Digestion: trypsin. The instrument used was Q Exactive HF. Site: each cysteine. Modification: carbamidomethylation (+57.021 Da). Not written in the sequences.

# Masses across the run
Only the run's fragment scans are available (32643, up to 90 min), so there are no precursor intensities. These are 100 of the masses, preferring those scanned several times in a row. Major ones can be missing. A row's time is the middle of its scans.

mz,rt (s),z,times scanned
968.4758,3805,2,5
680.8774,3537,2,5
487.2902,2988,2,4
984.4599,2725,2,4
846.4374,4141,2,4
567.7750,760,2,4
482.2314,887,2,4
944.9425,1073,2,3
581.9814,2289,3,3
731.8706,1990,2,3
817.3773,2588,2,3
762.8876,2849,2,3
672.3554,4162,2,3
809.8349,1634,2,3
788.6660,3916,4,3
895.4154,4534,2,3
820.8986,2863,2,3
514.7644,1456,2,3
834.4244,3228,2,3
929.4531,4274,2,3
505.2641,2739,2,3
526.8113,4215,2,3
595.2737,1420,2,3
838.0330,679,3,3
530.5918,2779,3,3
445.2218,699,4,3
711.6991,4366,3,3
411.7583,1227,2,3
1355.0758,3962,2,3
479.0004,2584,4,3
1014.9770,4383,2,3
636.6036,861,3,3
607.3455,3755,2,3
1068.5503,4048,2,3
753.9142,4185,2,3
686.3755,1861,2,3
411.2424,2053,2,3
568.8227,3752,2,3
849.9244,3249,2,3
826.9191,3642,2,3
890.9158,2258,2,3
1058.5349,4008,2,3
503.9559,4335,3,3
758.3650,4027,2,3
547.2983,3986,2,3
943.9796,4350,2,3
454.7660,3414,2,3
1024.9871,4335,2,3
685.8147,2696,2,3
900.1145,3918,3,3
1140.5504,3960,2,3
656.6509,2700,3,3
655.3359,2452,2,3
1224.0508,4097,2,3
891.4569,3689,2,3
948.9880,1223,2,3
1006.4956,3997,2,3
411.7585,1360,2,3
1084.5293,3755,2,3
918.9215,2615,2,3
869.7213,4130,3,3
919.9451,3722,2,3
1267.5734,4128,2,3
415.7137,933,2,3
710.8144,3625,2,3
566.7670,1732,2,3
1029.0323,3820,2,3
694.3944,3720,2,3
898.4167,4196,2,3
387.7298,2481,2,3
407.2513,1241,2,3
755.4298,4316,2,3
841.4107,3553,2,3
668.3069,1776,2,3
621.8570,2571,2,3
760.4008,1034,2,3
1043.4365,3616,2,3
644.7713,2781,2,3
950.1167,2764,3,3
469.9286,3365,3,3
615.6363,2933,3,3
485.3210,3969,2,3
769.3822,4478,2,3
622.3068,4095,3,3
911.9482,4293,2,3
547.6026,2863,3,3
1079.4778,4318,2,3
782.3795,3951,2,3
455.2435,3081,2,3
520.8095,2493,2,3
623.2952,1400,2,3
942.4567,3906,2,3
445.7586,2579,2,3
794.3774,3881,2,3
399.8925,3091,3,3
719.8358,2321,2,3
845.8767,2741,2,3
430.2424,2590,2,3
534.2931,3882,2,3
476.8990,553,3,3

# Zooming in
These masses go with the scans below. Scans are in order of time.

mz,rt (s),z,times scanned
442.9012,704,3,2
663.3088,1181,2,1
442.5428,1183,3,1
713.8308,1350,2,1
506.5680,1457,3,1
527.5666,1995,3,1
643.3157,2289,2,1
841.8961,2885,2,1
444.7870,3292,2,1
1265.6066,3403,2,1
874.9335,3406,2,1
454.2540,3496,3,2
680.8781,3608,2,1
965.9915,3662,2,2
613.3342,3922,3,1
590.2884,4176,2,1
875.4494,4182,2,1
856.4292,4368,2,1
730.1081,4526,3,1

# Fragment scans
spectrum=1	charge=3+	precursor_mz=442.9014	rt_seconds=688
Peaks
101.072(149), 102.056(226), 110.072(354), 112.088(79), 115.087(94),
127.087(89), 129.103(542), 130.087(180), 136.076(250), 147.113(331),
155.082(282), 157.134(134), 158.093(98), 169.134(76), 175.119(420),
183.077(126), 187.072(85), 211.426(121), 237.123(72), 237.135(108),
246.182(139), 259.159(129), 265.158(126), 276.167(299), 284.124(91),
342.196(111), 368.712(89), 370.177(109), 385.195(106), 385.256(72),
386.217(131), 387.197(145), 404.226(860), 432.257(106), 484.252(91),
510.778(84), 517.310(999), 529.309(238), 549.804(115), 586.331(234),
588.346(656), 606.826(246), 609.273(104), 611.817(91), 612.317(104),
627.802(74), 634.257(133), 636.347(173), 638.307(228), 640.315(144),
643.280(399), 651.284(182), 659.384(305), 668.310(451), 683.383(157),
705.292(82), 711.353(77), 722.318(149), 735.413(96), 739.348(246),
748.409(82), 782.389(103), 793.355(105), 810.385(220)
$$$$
Possible identities:
1) THMLNAAADRVK: fairly high, 85%
Fragment ions: 110.072 imm. H, 112.088 imm. R-NH3, 129.103 y(1)-H2O, 130.087 y(1)-NH3, 147.113 y(1), 246.182 y(2), 259.159 y(4)^2, 370.177 b(7)^2, 385.256 y(3)-NH3, 517.310 y(4), 588.346 y(5), 651.284 b(6)-NH3, 659.384 y(6), 739.348 b(7), 810.385 b(8)

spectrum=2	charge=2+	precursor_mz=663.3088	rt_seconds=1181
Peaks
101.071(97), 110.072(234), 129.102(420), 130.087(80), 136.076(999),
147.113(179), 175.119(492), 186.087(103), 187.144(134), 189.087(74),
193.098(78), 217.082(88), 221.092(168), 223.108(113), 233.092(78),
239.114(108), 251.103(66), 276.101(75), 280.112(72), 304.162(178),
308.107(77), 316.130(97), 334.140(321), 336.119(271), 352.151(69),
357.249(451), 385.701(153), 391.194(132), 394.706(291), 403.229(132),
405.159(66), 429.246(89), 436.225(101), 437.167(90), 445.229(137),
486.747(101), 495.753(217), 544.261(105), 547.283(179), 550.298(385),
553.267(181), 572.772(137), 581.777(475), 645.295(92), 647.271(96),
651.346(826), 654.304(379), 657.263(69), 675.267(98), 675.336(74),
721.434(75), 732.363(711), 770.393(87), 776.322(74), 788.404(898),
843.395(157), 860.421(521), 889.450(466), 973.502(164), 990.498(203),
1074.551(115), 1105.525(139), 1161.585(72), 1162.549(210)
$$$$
Possible identities:
1) YGDTTHTFVER: high, 99%
Fragment ions: 110.072 imm. H, 136.076 imm. Y, 175.119 y(1), 189.087 int DT-CO, 193.098 a(2), 217.082 int DT, 221.092 b(2), 239.114 int TH, 304.162 y(2), 336.119 b(3), 385.701 y(6)-H2O^2, 394.706 y(6)^2, 403.229 y(3), 436.225 y(7)-H2O^2, 437.167 b(4), 445.229 y(7)^2, 486.747 y(8)-H2O^2, 495.753 y(8)^2, 544.261 y(9)-H2O^2, 550.298 y(4), 553.267 y(9)^2, 572.772 y(10)-H2O^2, 581.777 y(10)^2, 651.346 y(5), 654.304 precursor-H2O^2, 657.263 b(6)-H2O, 675.267 b(6), 770.393 y(6)-H2O, 776.322 b(7), 788.404 y(6), 889.450 y(7), 990.498 y(8), 1105.525 y(9), 1162.549 y(10)

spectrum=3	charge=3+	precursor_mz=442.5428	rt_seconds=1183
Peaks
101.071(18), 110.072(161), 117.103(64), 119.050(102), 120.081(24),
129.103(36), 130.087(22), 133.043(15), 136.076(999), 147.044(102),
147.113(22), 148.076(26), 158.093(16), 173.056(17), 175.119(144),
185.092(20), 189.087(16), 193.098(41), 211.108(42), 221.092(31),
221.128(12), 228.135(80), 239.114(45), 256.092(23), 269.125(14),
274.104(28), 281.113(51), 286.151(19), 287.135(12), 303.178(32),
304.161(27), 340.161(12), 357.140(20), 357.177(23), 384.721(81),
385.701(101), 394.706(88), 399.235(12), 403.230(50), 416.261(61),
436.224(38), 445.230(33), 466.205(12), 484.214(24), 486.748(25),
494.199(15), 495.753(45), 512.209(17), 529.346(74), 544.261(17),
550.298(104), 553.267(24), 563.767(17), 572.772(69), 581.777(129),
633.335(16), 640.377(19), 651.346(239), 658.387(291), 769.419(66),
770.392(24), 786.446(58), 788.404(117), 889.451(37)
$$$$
The same neutral mass as scan 2, in a different charge state and at about the same time. The peaks in common include scan 2's y(5), y(6), y(6)^2, y(7), y(7)^2, y(8)^2, y(9)^2 and y(10)^2.
Possible identities:
1) YGDTTHTFVER: high, 99%
Fragment ions: 110.072 imm. H, 120.081 imm. F, 136.076 imm. Y, 158.093 y(1)-NH3, 173.056 int GD, 175.119 y(1), 193.098 a(2), 221.092 b(2), 239.114 int TH, 256.092 int GDT-H2O, 274.104 int GDT, 286.151 y(2)-H2O, 287.135 y(2)-NH3, 304.161 y(2), 340.161 int TTH, 385.701 y(6)-H2O^2, 394.706 y(6)^2, 403.230 y(3), 436.224 y(7)-H2O^2, 445.230 y(7)^2, 486.748 y(8)-H2O^2, 495.753 y(8)^2, 544.261 y(9)-H2O^2, 550.298 y(4), 553.267 y(9)^2, 572.772 y(10)-H2O^2, 581.777 y(10)^2, 633.335 y(5)-H2O, 651.346 y(5), 770.392 y(6)-H2O, 788.404 y(6), 889.451 y(7)

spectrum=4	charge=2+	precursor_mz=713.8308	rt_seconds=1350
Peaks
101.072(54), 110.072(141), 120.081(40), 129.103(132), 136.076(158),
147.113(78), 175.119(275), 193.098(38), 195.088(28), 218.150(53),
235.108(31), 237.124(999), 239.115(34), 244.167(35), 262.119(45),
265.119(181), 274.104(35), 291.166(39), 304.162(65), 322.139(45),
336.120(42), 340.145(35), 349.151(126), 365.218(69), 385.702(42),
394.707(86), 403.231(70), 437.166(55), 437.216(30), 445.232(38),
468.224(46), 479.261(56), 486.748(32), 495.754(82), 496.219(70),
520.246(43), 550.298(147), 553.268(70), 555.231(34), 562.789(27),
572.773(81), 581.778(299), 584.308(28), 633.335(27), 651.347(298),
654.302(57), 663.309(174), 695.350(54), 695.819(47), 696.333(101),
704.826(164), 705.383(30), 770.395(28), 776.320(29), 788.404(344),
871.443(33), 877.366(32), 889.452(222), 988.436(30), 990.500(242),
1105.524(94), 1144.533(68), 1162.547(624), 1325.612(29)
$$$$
Against scan 3, this peptide measures about 101.04 Da heavier. The peaks in common include scan 3's y(5), y(6), y(6)^2, y(7), y(7)^2, y(8)^2, y(9)^2 and y(10)^2. Moved by the same mass: scan 3's b(2) to 322.139 (b(3) here).
Possible identities:
1) TYGDTTHTFVER: high, 99%
Fragment ions: 110.072 imm. H, 120.081 imm. F, 136.076 imm. Y, 175.119 y(1), 237.124 a(2), 239.115 int TH, 265.119 b(2), 274.104 int GDT, 304.162 y(2), 322.139 b(3), 336.120 int YGD, 385.702 y(6)-H2O^2, 394.707 y(6)^2, 403.231 y(3), 437.166 b(4), 445.232 y(7)^2, 486.748 y(8)-H2O^2, 495.754 y(8)^2, 550.298 y(4), 553.268 y(9)^2, 572.773 y(10)-H2O^2, 581.778 y(10)^2, 633.335 y(5)-H2O, 651.347 y(5), 654.302 y(11)-H2O^2, 663.309 y(11)^2, 704.826 precursor-H2O^2, 770.395 y(6)-H2O, 776.320 b(7), 788.404 y(6), 871.443 y(7)-H2O, 877.366 b(8), 889.452 y(7), 990.500 y(8), 1105.524 y(9), 1144.533 y(10)-H2O, 1162.547 y(10), 1325.612 y(11)

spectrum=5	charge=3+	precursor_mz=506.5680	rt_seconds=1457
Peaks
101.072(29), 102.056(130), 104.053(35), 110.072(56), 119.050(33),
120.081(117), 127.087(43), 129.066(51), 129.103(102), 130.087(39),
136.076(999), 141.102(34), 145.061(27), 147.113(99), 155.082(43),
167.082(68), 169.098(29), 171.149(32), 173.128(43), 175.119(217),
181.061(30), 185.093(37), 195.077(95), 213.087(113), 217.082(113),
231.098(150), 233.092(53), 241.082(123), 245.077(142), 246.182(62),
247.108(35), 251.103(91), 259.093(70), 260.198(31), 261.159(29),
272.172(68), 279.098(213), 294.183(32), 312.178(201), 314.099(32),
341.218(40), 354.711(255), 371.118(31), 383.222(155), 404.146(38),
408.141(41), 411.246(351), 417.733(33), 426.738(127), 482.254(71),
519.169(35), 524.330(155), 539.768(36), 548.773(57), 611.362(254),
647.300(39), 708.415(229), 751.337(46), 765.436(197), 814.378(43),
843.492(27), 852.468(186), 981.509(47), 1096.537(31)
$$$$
Possible identities:
1) DEYEESGPSIVHR: high, 99%
Fragment ions: 102.056 imm. E, 110.072 imm. H, 127.087 int GP-CO, 136.076 imm. Y, 145.061 int SG, 155.082 int GP, 167.082 int PS-H2O, 175.119 y(1), 185.093 int PS, 217.082 a(2), 231.098 int EE-CO, 241.082 int EE-H2O, 245.077 b(2), 259.093 int EE, 312.178 y(2), 354.711 y(6)^2, 383.222 y(7)^2, 408.141 b(3), 411.246 y(3), 417.733 y(8)-H2O^2, 426.738 y(8)^2, 482.254 y(9)-H2O^2, 519.169 b(4)-H2O, 524.330 y(4), 611.362 y(5), 708.415 y(6), 765.436 y(7), 852.468 y(8), 981.509 y(9)

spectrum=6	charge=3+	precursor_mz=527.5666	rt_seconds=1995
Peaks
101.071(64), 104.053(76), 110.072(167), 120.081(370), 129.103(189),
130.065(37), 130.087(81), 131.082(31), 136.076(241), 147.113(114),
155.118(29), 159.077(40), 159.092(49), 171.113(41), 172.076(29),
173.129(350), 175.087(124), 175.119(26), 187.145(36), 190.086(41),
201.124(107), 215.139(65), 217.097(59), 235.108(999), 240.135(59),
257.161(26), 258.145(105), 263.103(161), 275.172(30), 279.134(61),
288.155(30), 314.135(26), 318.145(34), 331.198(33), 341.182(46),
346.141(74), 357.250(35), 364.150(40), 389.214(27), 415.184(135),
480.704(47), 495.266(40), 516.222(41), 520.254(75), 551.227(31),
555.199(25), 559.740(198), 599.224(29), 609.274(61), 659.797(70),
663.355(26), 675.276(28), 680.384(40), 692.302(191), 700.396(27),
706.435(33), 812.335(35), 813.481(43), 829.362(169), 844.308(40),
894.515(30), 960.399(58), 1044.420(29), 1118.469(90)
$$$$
Possible identities: no confident match

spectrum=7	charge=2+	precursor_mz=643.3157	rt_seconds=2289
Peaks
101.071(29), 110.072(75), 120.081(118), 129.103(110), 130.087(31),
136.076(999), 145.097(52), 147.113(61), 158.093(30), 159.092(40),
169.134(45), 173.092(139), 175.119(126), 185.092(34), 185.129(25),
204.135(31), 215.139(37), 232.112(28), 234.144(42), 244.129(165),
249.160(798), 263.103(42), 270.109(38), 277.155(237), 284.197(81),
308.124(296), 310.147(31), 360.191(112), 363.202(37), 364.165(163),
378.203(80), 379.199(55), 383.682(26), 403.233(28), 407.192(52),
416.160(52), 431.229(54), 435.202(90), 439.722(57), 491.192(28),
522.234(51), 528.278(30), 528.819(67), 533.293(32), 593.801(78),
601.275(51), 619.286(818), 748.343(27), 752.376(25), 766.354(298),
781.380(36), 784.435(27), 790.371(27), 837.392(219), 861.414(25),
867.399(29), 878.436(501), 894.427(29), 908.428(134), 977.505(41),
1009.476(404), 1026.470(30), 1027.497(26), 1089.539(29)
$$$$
Possible identities:
1) YITAAFPSACGK: high, 99%
Fragment ions: 120.081 imm. F, 129.103 y(1)-H2O, 130.087 y(1)-NH3, 136.076 imm. Y, 145.097 int TA-CO, 147.113 y(1), 173.092 int TA, 185.092 int PS, 204.135 y(2), 215.139 int IT, 244.129 int TAA, 249.160 a(2), 277.155 b(2), 310.147 y(6)^2, 360.191 b(3)-H2O, 364.165 y(3), 378.203 b(3), 383.682 y(7)^2, 416.160 int PSAC, 431.229 b(4)-H2O, 435.202 y(4), 522.234 y(5), 601.275 y(6)-H2O, 619.286 y(6), 748.343 y(7)-H2O, 766.354 y(7), 837.392 y(8), 908.428 y(9), 1009.476 y(10)

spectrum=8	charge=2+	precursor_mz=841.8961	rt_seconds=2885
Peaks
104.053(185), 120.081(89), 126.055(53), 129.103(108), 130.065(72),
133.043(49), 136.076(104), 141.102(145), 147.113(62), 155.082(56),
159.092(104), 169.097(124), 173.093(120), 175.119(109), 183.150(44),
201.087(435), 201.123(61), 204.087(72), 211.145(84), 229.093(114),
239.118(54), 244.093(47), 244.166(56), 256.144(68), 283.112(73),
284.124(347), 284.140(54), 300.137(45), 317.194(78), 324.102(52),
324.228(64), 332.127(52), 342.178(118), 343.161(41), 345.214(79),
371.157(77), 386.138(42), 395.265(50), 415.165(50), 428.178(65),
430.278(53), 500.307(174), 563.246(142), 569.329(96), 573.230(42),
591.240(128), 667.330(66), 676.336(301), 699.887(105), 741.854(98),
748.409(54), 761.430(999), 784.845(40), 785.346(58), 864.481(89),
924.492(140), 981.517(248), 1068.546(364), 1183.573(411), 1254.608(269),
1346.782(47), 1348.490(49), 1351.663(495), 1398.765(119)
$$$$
Possible identities:
1) AEMPADSGYPAYLAAR: high, 99%
Fragment ions: 104.053 imm. M, 136.076 imm. Y, 141.102 int PA-CO, 169.097 int PA, 173.093 a(2), 175.119 y(1), 201.087 b(2), 284.124 int PAD, 300.137 int MPA, 317.194 y(3), 332.127 b(3), 371.157 int PADS, 415.165 int MPAD, 428.178 int PADSG, 430.278 y(4), 591.240 int PADSGY, 667.330 y(13)-H2O^2, 676.336 y(13)^2, 741.854 y(14)^2, 761.430 y(7), 924.492 y(8), 981.517 y(9), 1068.546 y(10), 1183.573 y(11), 1254.608 y(12), 1351.663 y(13)

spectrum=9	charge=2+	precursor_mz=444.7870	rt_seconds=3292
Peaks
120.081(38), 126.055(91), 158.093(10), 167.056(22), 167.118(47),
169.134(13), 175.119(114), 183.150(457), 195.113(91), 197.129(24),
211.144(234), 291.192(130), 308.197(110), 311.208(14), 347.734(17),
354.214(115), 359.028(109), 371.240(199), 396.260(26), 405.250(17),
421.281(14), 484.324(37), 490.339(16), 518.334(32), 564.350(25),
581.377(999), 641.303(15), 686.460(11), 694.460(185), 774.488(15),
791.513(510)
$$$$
Possible identities:
1) PLPPLPVR: fairly high, 85%
Fragment ions: 158.093 y(1)-NH3, 167.118 int PP-CO, 169.134 int PV-CO, 175.119 y(1), 183.150 a(2), 195.113 int PP, 197.129 int PV, 211.144 b(2), 291.192 y(5)^2, 308.197 b(3), 354.214 y(3)-NH3, 371.240 y(3), 396.260 y(7)^2, 405.250 b(4), 421.281 int LPPL, 484.324 y(4), 490.339 a(5), 518.334 b(5), 564.350 y(5)-NH3, 581.377 y(5), 774.488 y(7)-NH3, 791.513 y(7)

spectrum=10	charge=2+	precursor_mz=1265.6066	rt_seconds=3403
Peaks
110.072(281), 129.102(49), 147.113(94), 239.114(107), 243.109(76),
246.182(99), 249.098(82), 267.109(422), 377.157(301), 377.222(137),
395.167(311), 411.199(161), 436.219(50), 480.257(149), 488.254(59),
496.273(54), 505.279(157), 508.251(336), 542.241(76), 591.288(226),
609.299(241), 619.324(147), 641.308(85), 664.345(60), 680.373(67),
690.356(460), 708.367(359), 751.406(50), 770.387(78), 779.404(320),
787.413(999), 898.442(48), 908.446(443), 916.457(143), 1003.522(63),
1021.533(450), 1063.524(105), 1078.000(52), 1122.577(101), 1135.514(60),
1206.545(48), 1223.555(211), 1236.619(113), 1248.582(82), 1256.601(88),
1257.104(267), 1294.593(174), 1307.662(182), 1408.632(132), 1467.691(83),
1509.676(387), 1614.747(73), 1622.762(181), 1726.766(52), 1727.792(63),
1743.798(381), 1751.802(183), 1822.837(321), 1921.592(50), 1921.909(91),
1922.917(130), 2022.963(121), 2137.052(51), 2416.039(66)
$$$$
Possible identities:
1) HEQLTVAEITNACFEPANQMVK: high, 99%
Fragment ions: 110.072 imm. H, 129.102 y(1)-H2O, 147.113 y(1), 239.114 a(2), 243.109 int NQ, 246.182 y(2), 249.098 b(2)-H2O, 267.109 b(2), 377.157 b(3)-H2O, 377.222 y(3), 395.167 b(3), 411.199 int PANQ, 480.257 a(4), 488.254 y(4)-NH3, 505.279 y(4), 508.251 b(4), 542.241 int PANQM, 591.288 b(5)-H2O, 609.299 b(5), 619.324 y(5), 641.308 int PANQMV, 680.373 a(6), 690.356 y(6), 708.367 b(6), 751.406 a(7), 770.387 y(7)-NH3, 779.404 b(7), 787.413 y(7), 898.442 y(8)-H2O, 908.446 b(8), 916.457 y(8), 1003.522 b(9)-H2O, 1021.533 b(9), 1063.524 y(9), 1122.577 b(10), 1223.555 y(10), 1236.619 b(11), 1256.601 precursor-H2O^2, 1257.104 precursor-NH3^2, 1294.593 y(11), 1307.662 b(12), 1408.632 y(12), 1467.691 b(13), 1509.676 y(13), 1614.747 b(14), 1622.762 y(14), 1726.766 b(15)-NH3, 1743.798 b(15), 1751.802 y(15), 1822.837 y(16), 1921.909 y(17), 1922.917 y(17) M+1, 2022.963 y(18)

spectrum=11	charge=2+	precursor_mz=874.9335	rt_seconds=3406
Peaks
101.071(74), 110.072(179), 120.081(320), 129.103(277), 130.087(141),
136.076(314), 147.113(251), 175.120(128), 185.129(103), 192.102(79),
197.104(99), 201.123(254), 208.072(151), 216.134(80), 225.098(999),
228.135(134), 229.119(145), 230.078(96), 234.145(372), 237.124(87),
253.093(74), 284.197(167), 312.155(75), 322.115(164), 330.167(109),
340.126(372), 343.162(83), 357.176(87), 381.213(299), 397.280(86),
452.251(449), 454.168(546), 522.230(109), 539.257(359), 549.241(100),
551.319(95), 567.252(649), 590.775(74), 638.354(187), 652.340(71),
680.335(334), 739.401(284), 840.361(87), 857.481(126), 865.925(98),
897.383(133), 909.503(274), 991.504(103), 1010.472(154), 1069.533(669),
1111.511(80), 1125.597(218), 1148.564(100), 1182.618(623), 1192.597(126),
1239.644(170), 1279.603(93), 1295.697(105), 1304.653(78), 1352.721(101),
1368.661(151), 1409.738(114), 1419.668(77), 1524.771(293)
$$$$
Possible identities:
1) SHDNIICGITSVAFSK: high, 99%
Fragment ions: 110.072 imm. H, 120.081 imm. F, 129.103 y(1)-H2O, 130.087 y(1)-NH3, 147.113 y(1), 197.104 a(2), 216.134 y(2)-H2O, 225.098 b(2), 228.135 int NI, 230.078 int DN, 234.145 y(2), 253.093 int HD, 322.115 b(3)-H2O, 340.126 b(3), 343.162 int DNI, 381.213 y(3), 452.251 y(4), 454.168 b(4), 539.257 a(5), 549.241 b(5)-H2O, 551.319 y(5), 567.252 b(5), 590.775 b(11)-H2O^2, 638.354 y(6), 652.340 a(6), 680.335 b(6), 739.401 y(7), 840.361 b(7), 865.925 precursor-H2O^2, 897.383 b(8), 909.503 y(9), 1010.472 b(9), 1069.533 y(10), 1111.511 b(10), 1182.618 y(11), 1279.603 b(12)-H2O, 1295.697 y(12), 1368.661 b(13), 1409.738 y(13), 1524.771 y(14)

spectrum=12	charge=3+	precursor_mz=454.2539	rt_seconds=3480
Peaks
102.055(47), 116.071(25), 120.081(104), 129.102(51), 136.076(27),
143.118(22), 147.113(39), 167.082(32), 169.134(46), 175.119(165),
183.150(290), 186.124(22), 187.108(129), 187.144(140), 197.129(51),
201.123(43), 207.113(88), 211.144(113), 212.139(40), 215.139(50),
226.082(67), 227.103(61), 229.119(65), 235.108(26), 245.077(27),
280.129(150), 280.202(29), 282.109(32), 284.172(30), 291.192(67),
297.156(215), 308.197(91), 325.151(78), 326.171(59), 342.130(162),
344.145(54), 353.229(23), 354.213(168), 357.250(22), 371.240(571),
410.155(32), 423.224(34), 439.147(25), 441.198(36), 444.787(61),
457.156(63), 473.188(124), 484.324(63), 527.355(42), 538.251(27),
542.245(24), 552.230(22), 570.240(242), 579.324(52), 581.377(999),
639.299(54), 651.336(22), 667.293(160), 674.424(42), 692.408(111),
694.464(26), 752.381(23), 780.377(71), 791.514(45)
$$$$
Possible identities:
1) IDDEIPPPLPVR: fairly high, 90%
2) IDDEPIPPLPVR: very low, 10%
Two adjacent residues could be the other way round.
Fragment ions for the leading candidate: 102.055 imm. E, 169.134 int PV-CO, 175.119 y(1), 183.150 int IP-CO, 186.124 y(3)^2, 197.129 int PV, 201.123 a(2), 211.144 int IP, 229.119 b(2), 245.077 int DE, 291.192 y(5)^2, 308.197 int IPP, 344.145 b(3), 353.229 y(3)-H2O, 354.213 y(3)-NH3, 371.240 y(3), 444.787 y(8)^2, 473.188 b(4), 484.324 y(4), 581.377 y(5), 752.381 a(7), 780.377 b(7)

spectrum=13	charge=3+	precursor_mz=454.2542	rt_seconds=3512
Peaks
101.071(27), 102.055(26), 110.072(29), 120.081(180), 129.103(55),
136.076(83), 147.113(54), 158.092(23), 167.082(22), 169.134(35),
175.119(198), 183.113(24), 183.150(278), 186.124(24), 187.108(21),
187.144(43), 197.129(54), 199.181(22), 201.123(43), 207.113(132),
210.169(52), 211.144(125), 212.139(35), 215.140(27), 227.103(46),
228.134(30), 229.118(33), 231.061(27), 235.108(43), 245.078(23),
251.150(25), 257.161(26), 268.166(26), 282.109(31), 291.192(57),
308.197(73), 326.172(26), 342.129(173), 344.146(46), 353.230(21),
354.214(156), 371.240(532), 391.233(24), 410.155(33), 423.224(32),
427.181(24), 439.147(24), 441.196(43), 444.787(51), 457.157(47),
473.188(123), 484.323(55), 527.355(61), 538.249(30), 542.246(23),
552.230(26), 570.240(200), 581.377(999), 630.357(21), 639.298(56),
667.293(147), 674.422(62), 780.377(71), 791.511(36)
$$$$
Same precursor as scan 12. Shared peaks include scan 12's b(7), y(1), y(3), y(3)^2, y(4), y(5), y(5)^2 and y(8)^2.
Possible identities:
1) IDDEIPPPLPVR: fairly high, 90%
2) IDDEPIPPLPVR: very low, 10%
Two adjacent residues could be the other way round.
Fragment ions for the leading candidate: 102.055 imm. E, 158.092 y(1)-NH3, 169.134 int PV-CO, 175.119 y(1), 183.150 int IP-CO, 186.124 y(3)^2, 197.129 int PV, 201.123 a(2), 211.144 int IP, 229.118 b(2), 231.061 int DD, 245.078 int DE, 257.161 y(2)-NH3, 291.192 y(5)^2, 308.197 int IPP, 344.146 b(3), 353.230 y(3)-H2O, 354.214 y(3)-NH3, 371.240 y(3), 444.787 y(8)^2, 473.188 b(4), 484.323 y(4), 581.377 y(5), 780.377 b(7)

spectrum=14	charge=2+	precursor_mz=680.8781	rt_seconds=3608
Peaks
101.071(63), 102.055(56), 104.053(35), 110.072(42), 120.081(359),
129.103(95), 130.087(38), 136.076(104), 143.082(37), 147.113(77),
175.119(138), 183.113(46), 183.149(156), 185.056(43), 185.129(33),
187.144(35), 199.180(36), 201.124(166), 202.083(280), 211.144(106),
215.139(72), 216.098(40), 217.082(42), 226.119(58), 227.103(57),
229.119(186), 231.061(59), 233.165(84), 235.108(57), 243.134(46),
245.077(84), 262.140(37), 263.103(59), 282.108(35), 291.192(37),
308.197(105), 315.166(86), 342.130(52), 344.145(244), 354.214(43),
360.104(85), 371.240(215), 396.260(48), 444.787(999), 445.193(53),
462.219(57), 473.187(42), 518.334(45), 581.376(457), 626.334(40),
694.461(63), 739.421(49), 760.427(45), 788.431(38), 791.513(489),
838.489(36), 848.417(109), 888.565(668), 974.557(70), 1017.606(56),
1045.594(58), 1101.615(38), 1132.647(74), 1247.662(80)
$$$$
Possible identities:
1) IDDEPIPPLPVR: low, 50%
2) IDDEIPPPLPVR: very low, 25%
Two adjacent residues could be the other way round.
Fragment ions for the leading candidate: 102.055 imm. E, 175.119 y(1), 183.149 int PI-CO, 201.124 a(2), 211.144 int PI, 217.082 int DE-CO, 227.103 int EP, 229.119 b(2), 231.061 int DD, 245.077 int DE, 308.197 int PIP, 342.130 int DEP, 344.145 b(3), 354.214 y(3)-NH3, 360.104 int DDE, 371.240 y(3), 396.260 y(7)^2, 444.787 y(8)^2, 445.193 a(4), 473.187 b(4), 518.334 int PIPPL, 581.376 y(5), 791.513 y(7), 888.565 y(8), 1017.606 y(9), 1247.662 y(11)

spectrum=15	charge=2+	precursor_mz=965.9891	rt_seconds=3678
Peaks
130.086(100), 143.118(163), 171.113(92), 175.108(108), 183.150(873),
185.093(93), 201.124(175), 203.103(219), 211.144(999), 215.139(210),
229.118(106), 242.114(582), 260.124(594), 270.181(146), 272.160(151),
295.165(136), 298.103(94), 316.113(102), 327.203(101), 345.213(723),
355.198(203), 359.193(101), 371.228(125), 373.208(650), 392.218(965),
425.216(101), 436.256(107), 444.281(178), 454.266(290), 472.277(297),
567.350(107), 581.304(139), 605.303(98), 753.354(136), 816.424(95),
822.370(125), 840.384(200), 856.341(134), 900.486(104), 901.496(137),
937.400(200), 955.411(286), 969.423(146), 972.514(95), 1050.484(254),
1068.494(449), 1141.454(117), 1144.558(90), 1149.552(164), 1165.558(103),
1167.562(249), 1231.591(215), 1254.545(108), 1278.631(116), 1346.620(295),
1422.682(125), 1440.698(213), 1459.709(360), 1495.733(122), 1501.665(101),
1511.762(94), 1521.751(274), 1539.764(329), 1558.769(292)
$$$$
Possible identities:
1) TTGIVLDSGDGVSHTVPIY: high, 99%
Fragment ions: 143.118 int GI-CO, 171.113 int GI, 175.108 a(2), 183.150 int PI-CO, 185.093 b(2)-H2O, 201.124 int TV, 203.103 b(2), 211.144 int PI, 229.118 int LD, 242.114 b(3)-H2O, 260.124 b(3), 270.181 int GIV, 272.160 int TGI, 295.165 y(2), 345.213 a(4), 355.198 b(4)-H2O, 371.228 int TGIV, 373.208 b(4), 392.218 y(3), 425.216 int VSHT, 444.281 a(5), 454.266 b(5)-H2O, 472.277 b(5), 567.350 b(6)-H2O, 816.424 y(7), 972.514 y(9), 1144.558 y(11), 1231.591 y(12), 1346.620 y(13), 1422.682 b(15)-H2O, 1440.698 b(15), 1459.709 y(14), 1511.762 a(16), 1521.751 b(16)-H2O, 1539.764 b(16), 1558.769 y(15)

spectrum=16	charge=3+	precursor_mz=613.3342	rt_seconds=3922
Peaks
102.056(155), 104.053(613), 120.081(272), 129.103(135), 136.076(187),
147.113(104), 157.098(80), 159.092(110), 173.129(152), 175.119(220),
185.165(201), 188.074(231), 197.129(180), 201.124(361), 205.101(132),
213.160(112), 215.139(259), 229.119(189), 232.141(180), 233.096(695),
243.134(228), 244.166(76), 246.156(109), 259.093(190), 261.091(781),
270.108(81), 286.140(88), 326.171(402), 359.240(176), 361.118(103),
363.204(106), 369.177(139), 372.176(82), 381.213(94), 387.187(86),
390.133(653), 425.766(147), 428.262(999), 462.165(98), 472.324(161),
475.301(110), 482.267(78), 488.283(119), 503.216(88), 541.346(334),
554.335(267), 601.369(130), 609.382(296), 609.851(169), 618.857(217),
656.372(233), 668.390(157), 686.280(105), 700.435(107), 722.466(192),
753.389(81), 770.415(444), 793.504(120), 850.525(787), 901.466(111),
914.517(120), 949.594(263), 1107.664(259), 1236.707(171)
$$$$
Possible identities:
1) MEEIVEGTVGALHILAR: high, 99%
Fragment ions: 102.056 imm. E, 104.053 imm. M, 129.103 int VG-CO, 157.098 int VG, 173.129 int TV-CO, 175.119 y(1), 185.165 int IV-CO, 201.124 int TV, 213.160 int IV, 215.139 int EI-CO, 229.119 int VE, 233.096 a(2), 243.134 int EI, 246.156 y(2), 259.093 int EE, 261.091 b(2), 286.140 int VEG, 359.240 y(3), 372.176 int EEI, 387.187 int VEGT, 390.133 b(3), 425.766 y(8)^2, 472.324 y(4), 475.301 y(9)^2, 503.216 b(4), 554.335 y(11)^2, 609.382 y(5), 609.851 y(12)-H2O^2, 618.857 y(12)^2, 668.390 y(13)^2, 722.466 y(6), 793.504 y(7), 850.525 y(8), 949.594 y(9), 1107.664 y(11), 1236.707 y(12)

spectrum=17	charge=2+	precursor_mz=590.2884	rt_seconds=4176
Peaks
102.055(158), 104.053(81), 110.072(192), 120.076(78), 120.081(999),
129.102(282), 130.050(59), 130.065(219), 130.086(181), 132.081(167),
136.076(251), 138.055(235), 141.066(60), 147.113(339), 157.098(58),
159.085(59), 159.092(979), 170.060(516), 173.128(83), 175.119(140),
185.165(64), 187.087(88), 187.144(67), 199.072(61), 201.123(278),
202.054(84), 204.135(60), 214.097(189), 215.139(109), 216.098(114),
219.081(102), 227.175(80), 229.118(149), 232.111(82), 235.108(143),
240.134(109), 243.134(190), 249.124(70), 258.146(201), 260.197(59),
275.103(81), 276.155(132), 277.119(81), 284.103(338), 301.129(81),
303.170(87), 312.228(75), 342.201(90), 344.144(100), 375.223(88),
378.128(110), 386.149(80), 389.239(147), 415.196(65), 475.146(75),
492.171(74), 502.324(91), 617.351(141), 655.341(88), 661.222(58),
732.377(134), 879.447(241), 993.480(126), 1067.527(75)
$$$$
Possible identities:
1) WNFDDLLEK: high, 99%
Fragment ions: 102.055 imm. E, 120.081 imm. F, 129.102 y(1)-H2O, 130.086 y(1)-NH3, 147.113 y(1), 159.092 imm. W, 201.123 int DL-CO, 215.139 int LE-CO, 227.175 int LL, 229.118 int DL, 243.134 int LE, 258.146 y(2)-H2O, 276.155 y(2), 284.103 b(2)-NH3, 301.129 b(2), 342.201 int DLL, 344.144 int DDL, 378.128 int FDD, 389.239 y(3), 492.171 int NFDD, 502.324 y(4), 617.351 y(5), 661.222 b(5)-NH3, 732.377 y(6), 879.447 y(7), 993.480 y(8)

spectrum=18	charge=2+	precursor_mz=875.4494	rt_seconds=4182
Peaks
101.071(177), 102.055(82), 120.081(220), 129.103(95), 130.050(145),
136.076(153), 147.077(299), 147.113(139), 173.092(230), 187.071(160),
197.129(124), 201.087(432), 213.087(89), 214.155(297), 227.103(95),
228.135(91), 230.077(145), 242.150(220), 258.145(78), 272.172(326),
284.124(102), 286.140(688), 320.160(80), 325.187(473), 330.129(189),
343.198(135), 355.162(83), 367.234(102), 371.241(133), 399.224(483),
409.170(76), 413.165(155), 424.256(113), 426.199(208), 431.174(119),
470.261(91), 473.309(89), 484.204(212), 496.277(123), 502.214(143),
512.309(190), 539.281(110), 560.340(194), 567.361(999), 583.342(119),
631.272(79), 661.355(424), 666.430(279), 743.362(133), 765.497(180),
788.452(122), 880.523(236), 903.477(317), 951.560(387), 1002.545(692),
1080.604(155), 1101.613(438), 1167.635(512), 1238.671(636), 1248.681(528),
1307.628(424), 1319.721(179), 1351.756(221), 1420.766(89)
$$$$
Possible identities:
1) AEETAFVVDEVSNIVK: high, 99%
Fragment ions: 102.055 imm. E, 120.081 imm. F, 129.103 y(1)-H2O, 147.113 y(1), 173.092 a(2), 201.087 b(2), 320.160 int TAF, 330.129 b(3), 413.165 b(4)-H2O, 431.174 b(4), 473.309 y(4), 484.204 b(5)-H2O, 502.214 b(5), 560.340 y(5), 631.272 b(6)-H2O, 788.452 y(7), 903.477 y(8), 1002.545 y(9), 1101.613 y(10), 1248.681 y(11), 1319.721 y(12), 1420.766 y(13)

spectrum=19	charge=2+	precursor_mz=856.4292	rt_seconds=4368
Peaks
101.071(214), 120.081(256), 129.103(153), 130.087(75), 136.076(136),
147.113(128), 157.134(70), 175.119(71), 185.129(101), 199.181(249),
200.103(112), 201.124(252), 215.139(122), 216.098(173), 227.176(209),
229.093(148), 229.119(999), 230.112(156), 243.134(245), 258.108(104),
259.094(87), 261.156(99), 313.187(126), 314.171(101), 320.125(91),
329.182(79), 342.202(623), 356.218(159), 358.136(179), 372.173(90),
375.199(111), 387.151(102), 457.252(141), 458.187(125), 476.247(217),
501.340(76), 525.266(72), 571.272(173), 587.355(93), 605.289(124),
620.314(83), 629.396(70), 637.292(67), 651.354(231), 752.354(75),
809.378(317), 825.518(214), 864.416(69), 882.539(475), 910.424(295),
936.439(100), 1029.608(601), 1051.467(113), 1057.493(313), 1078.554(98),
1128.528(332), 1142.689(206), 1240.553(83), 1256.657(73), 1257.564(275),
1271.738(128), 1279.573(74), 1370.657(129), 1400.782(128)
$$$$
Possible identities:
1) VELLEAFTGFETNNK: high, 99%
Fragment ions: 120.081 imm. F, 129.103 y(1)-H2O, 130.087 y(1)-NH3, 147.113 y(1), 199.181 int LL-CO, 201.124 a(2), 215.139 int EL-CO, 216.098 int TN, 227.176 int LL, 229.093 int NN, 229.119 b(2), 243.134 int EL, 261.156 y(2), 314.171 int LEA, 342.202 b(3), 356.218 int ELL, 375.199 y(3), 476.247 y(4), 605.289 y(5), 752.354 y(6), 809.378 y(7), 910.424 y(8), 1057.493 y(9), 1128.528 y(10), 1240.553 y(11)-NH3, 1257.564 y(11), 1370.657 y(12)

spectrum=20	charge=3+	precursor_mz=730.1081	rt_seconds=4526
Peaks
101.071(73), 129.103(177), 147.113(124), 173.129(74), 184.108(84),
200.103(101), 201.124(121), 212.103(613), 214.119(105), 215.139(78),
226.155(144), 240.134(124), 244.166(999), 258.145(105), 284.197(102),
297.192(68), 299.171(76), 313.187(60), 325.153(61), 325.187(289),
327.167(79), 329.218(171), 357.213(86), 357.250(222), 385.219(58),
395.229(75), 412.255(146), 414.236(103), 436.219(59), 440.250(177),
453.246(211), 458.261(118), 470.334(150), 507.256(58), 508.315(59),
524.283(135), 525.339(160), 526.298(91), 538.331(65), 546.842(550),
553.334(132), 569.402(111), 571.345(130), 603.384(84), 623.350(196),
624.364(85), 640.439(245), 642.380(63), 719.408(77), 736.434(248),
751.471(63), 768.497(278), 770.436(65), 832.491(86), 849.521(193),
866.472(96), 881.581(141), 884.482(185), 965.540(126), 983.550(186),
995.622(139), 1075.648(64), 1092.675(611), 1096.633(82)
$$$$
Possible identities:
1) LSGVTIAQGGVLPNIQAVLLPK: high, 99%
Fragment ions: 101.071 imm. Q, 129.103 y(1)-H2O, 147.113 y(1), 173.129 a(2), 184.108 int PN-CO, 200.103 int AQ, 201.124 b(2), 212.103 int PN, 214.119 int GGV, 215.139 int TI, 226.155 y(2)-H2O, 240.134 b(3)-H2O, 244.166 y(2), 258.145 b(3), 284.197 int AVL, 299.171 int QAV, 313.187 int IAQ, 325.187 int LPN, 329.218 a(4), 357.213 b(4), 357.250 y(3), 412.255 int IQAV, 414.236 int TIAQ, 440.250 b(5)-H2O, 453.246 int PNIQ, 458.261 b(5), 470.334 y(4), 524.283 int PNIQA, 538.331 y(10)-NH3^2, 546.842 y(10)^2, 553.334 b(6)-H2O, 569.402 y(5), 571.345 b(6), 603.384 y(11)^2, 623.350 int PNIQAV, 640.439 y(6), 642.380 b(7), 751.471 y(7)-NH3, 768.497 y(7), 770.436 b(8), 866.472 b(10)-H2O, 881.581 y(8), 884.482 b(10), 965.540 b(11)-H2O, 983.550 b(11), 995.622 y(9), 1075.648 y(10)-NH3, 1092.675 y(10), 1096.633 b(12)

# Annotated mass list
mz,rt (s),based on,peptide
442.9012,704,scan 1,THMLNAAADRVK
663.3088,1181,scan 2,YGDTTHTFVER
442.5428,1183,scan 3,YGDTTHTFVER
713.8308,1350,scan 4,TYGDTTHTFVER
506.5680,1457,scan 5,DEYEESGPSIVHR
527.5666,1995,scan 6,unassigned
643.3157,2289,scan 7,YITAAFPSACGK
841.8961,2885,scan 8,AEMPADSGYPAYLAAR
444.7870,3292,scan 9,PLPPLPVR
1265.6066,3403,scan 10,HEQLTVAEITNACFEPANQMVK
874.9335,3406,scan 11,SHDNIICGITSVAFSK
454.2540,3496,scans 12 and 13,IDDEIPPPLPVR
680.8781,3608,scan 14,IDDEPIPPLPVR (uncertain)
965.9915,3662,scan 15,TTGIVLDSGDGVSHTVPIY
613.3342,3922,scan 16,MEEIVEGTVGALHILAR
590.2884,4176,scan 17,WNFDDLLEK
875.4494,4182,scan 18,AEETAFVVDEVSNIVK
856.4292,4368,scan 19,VELLEAFTGFETNNK
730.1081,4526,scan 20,LSGVTIAQGGVLPNIQAVLLPK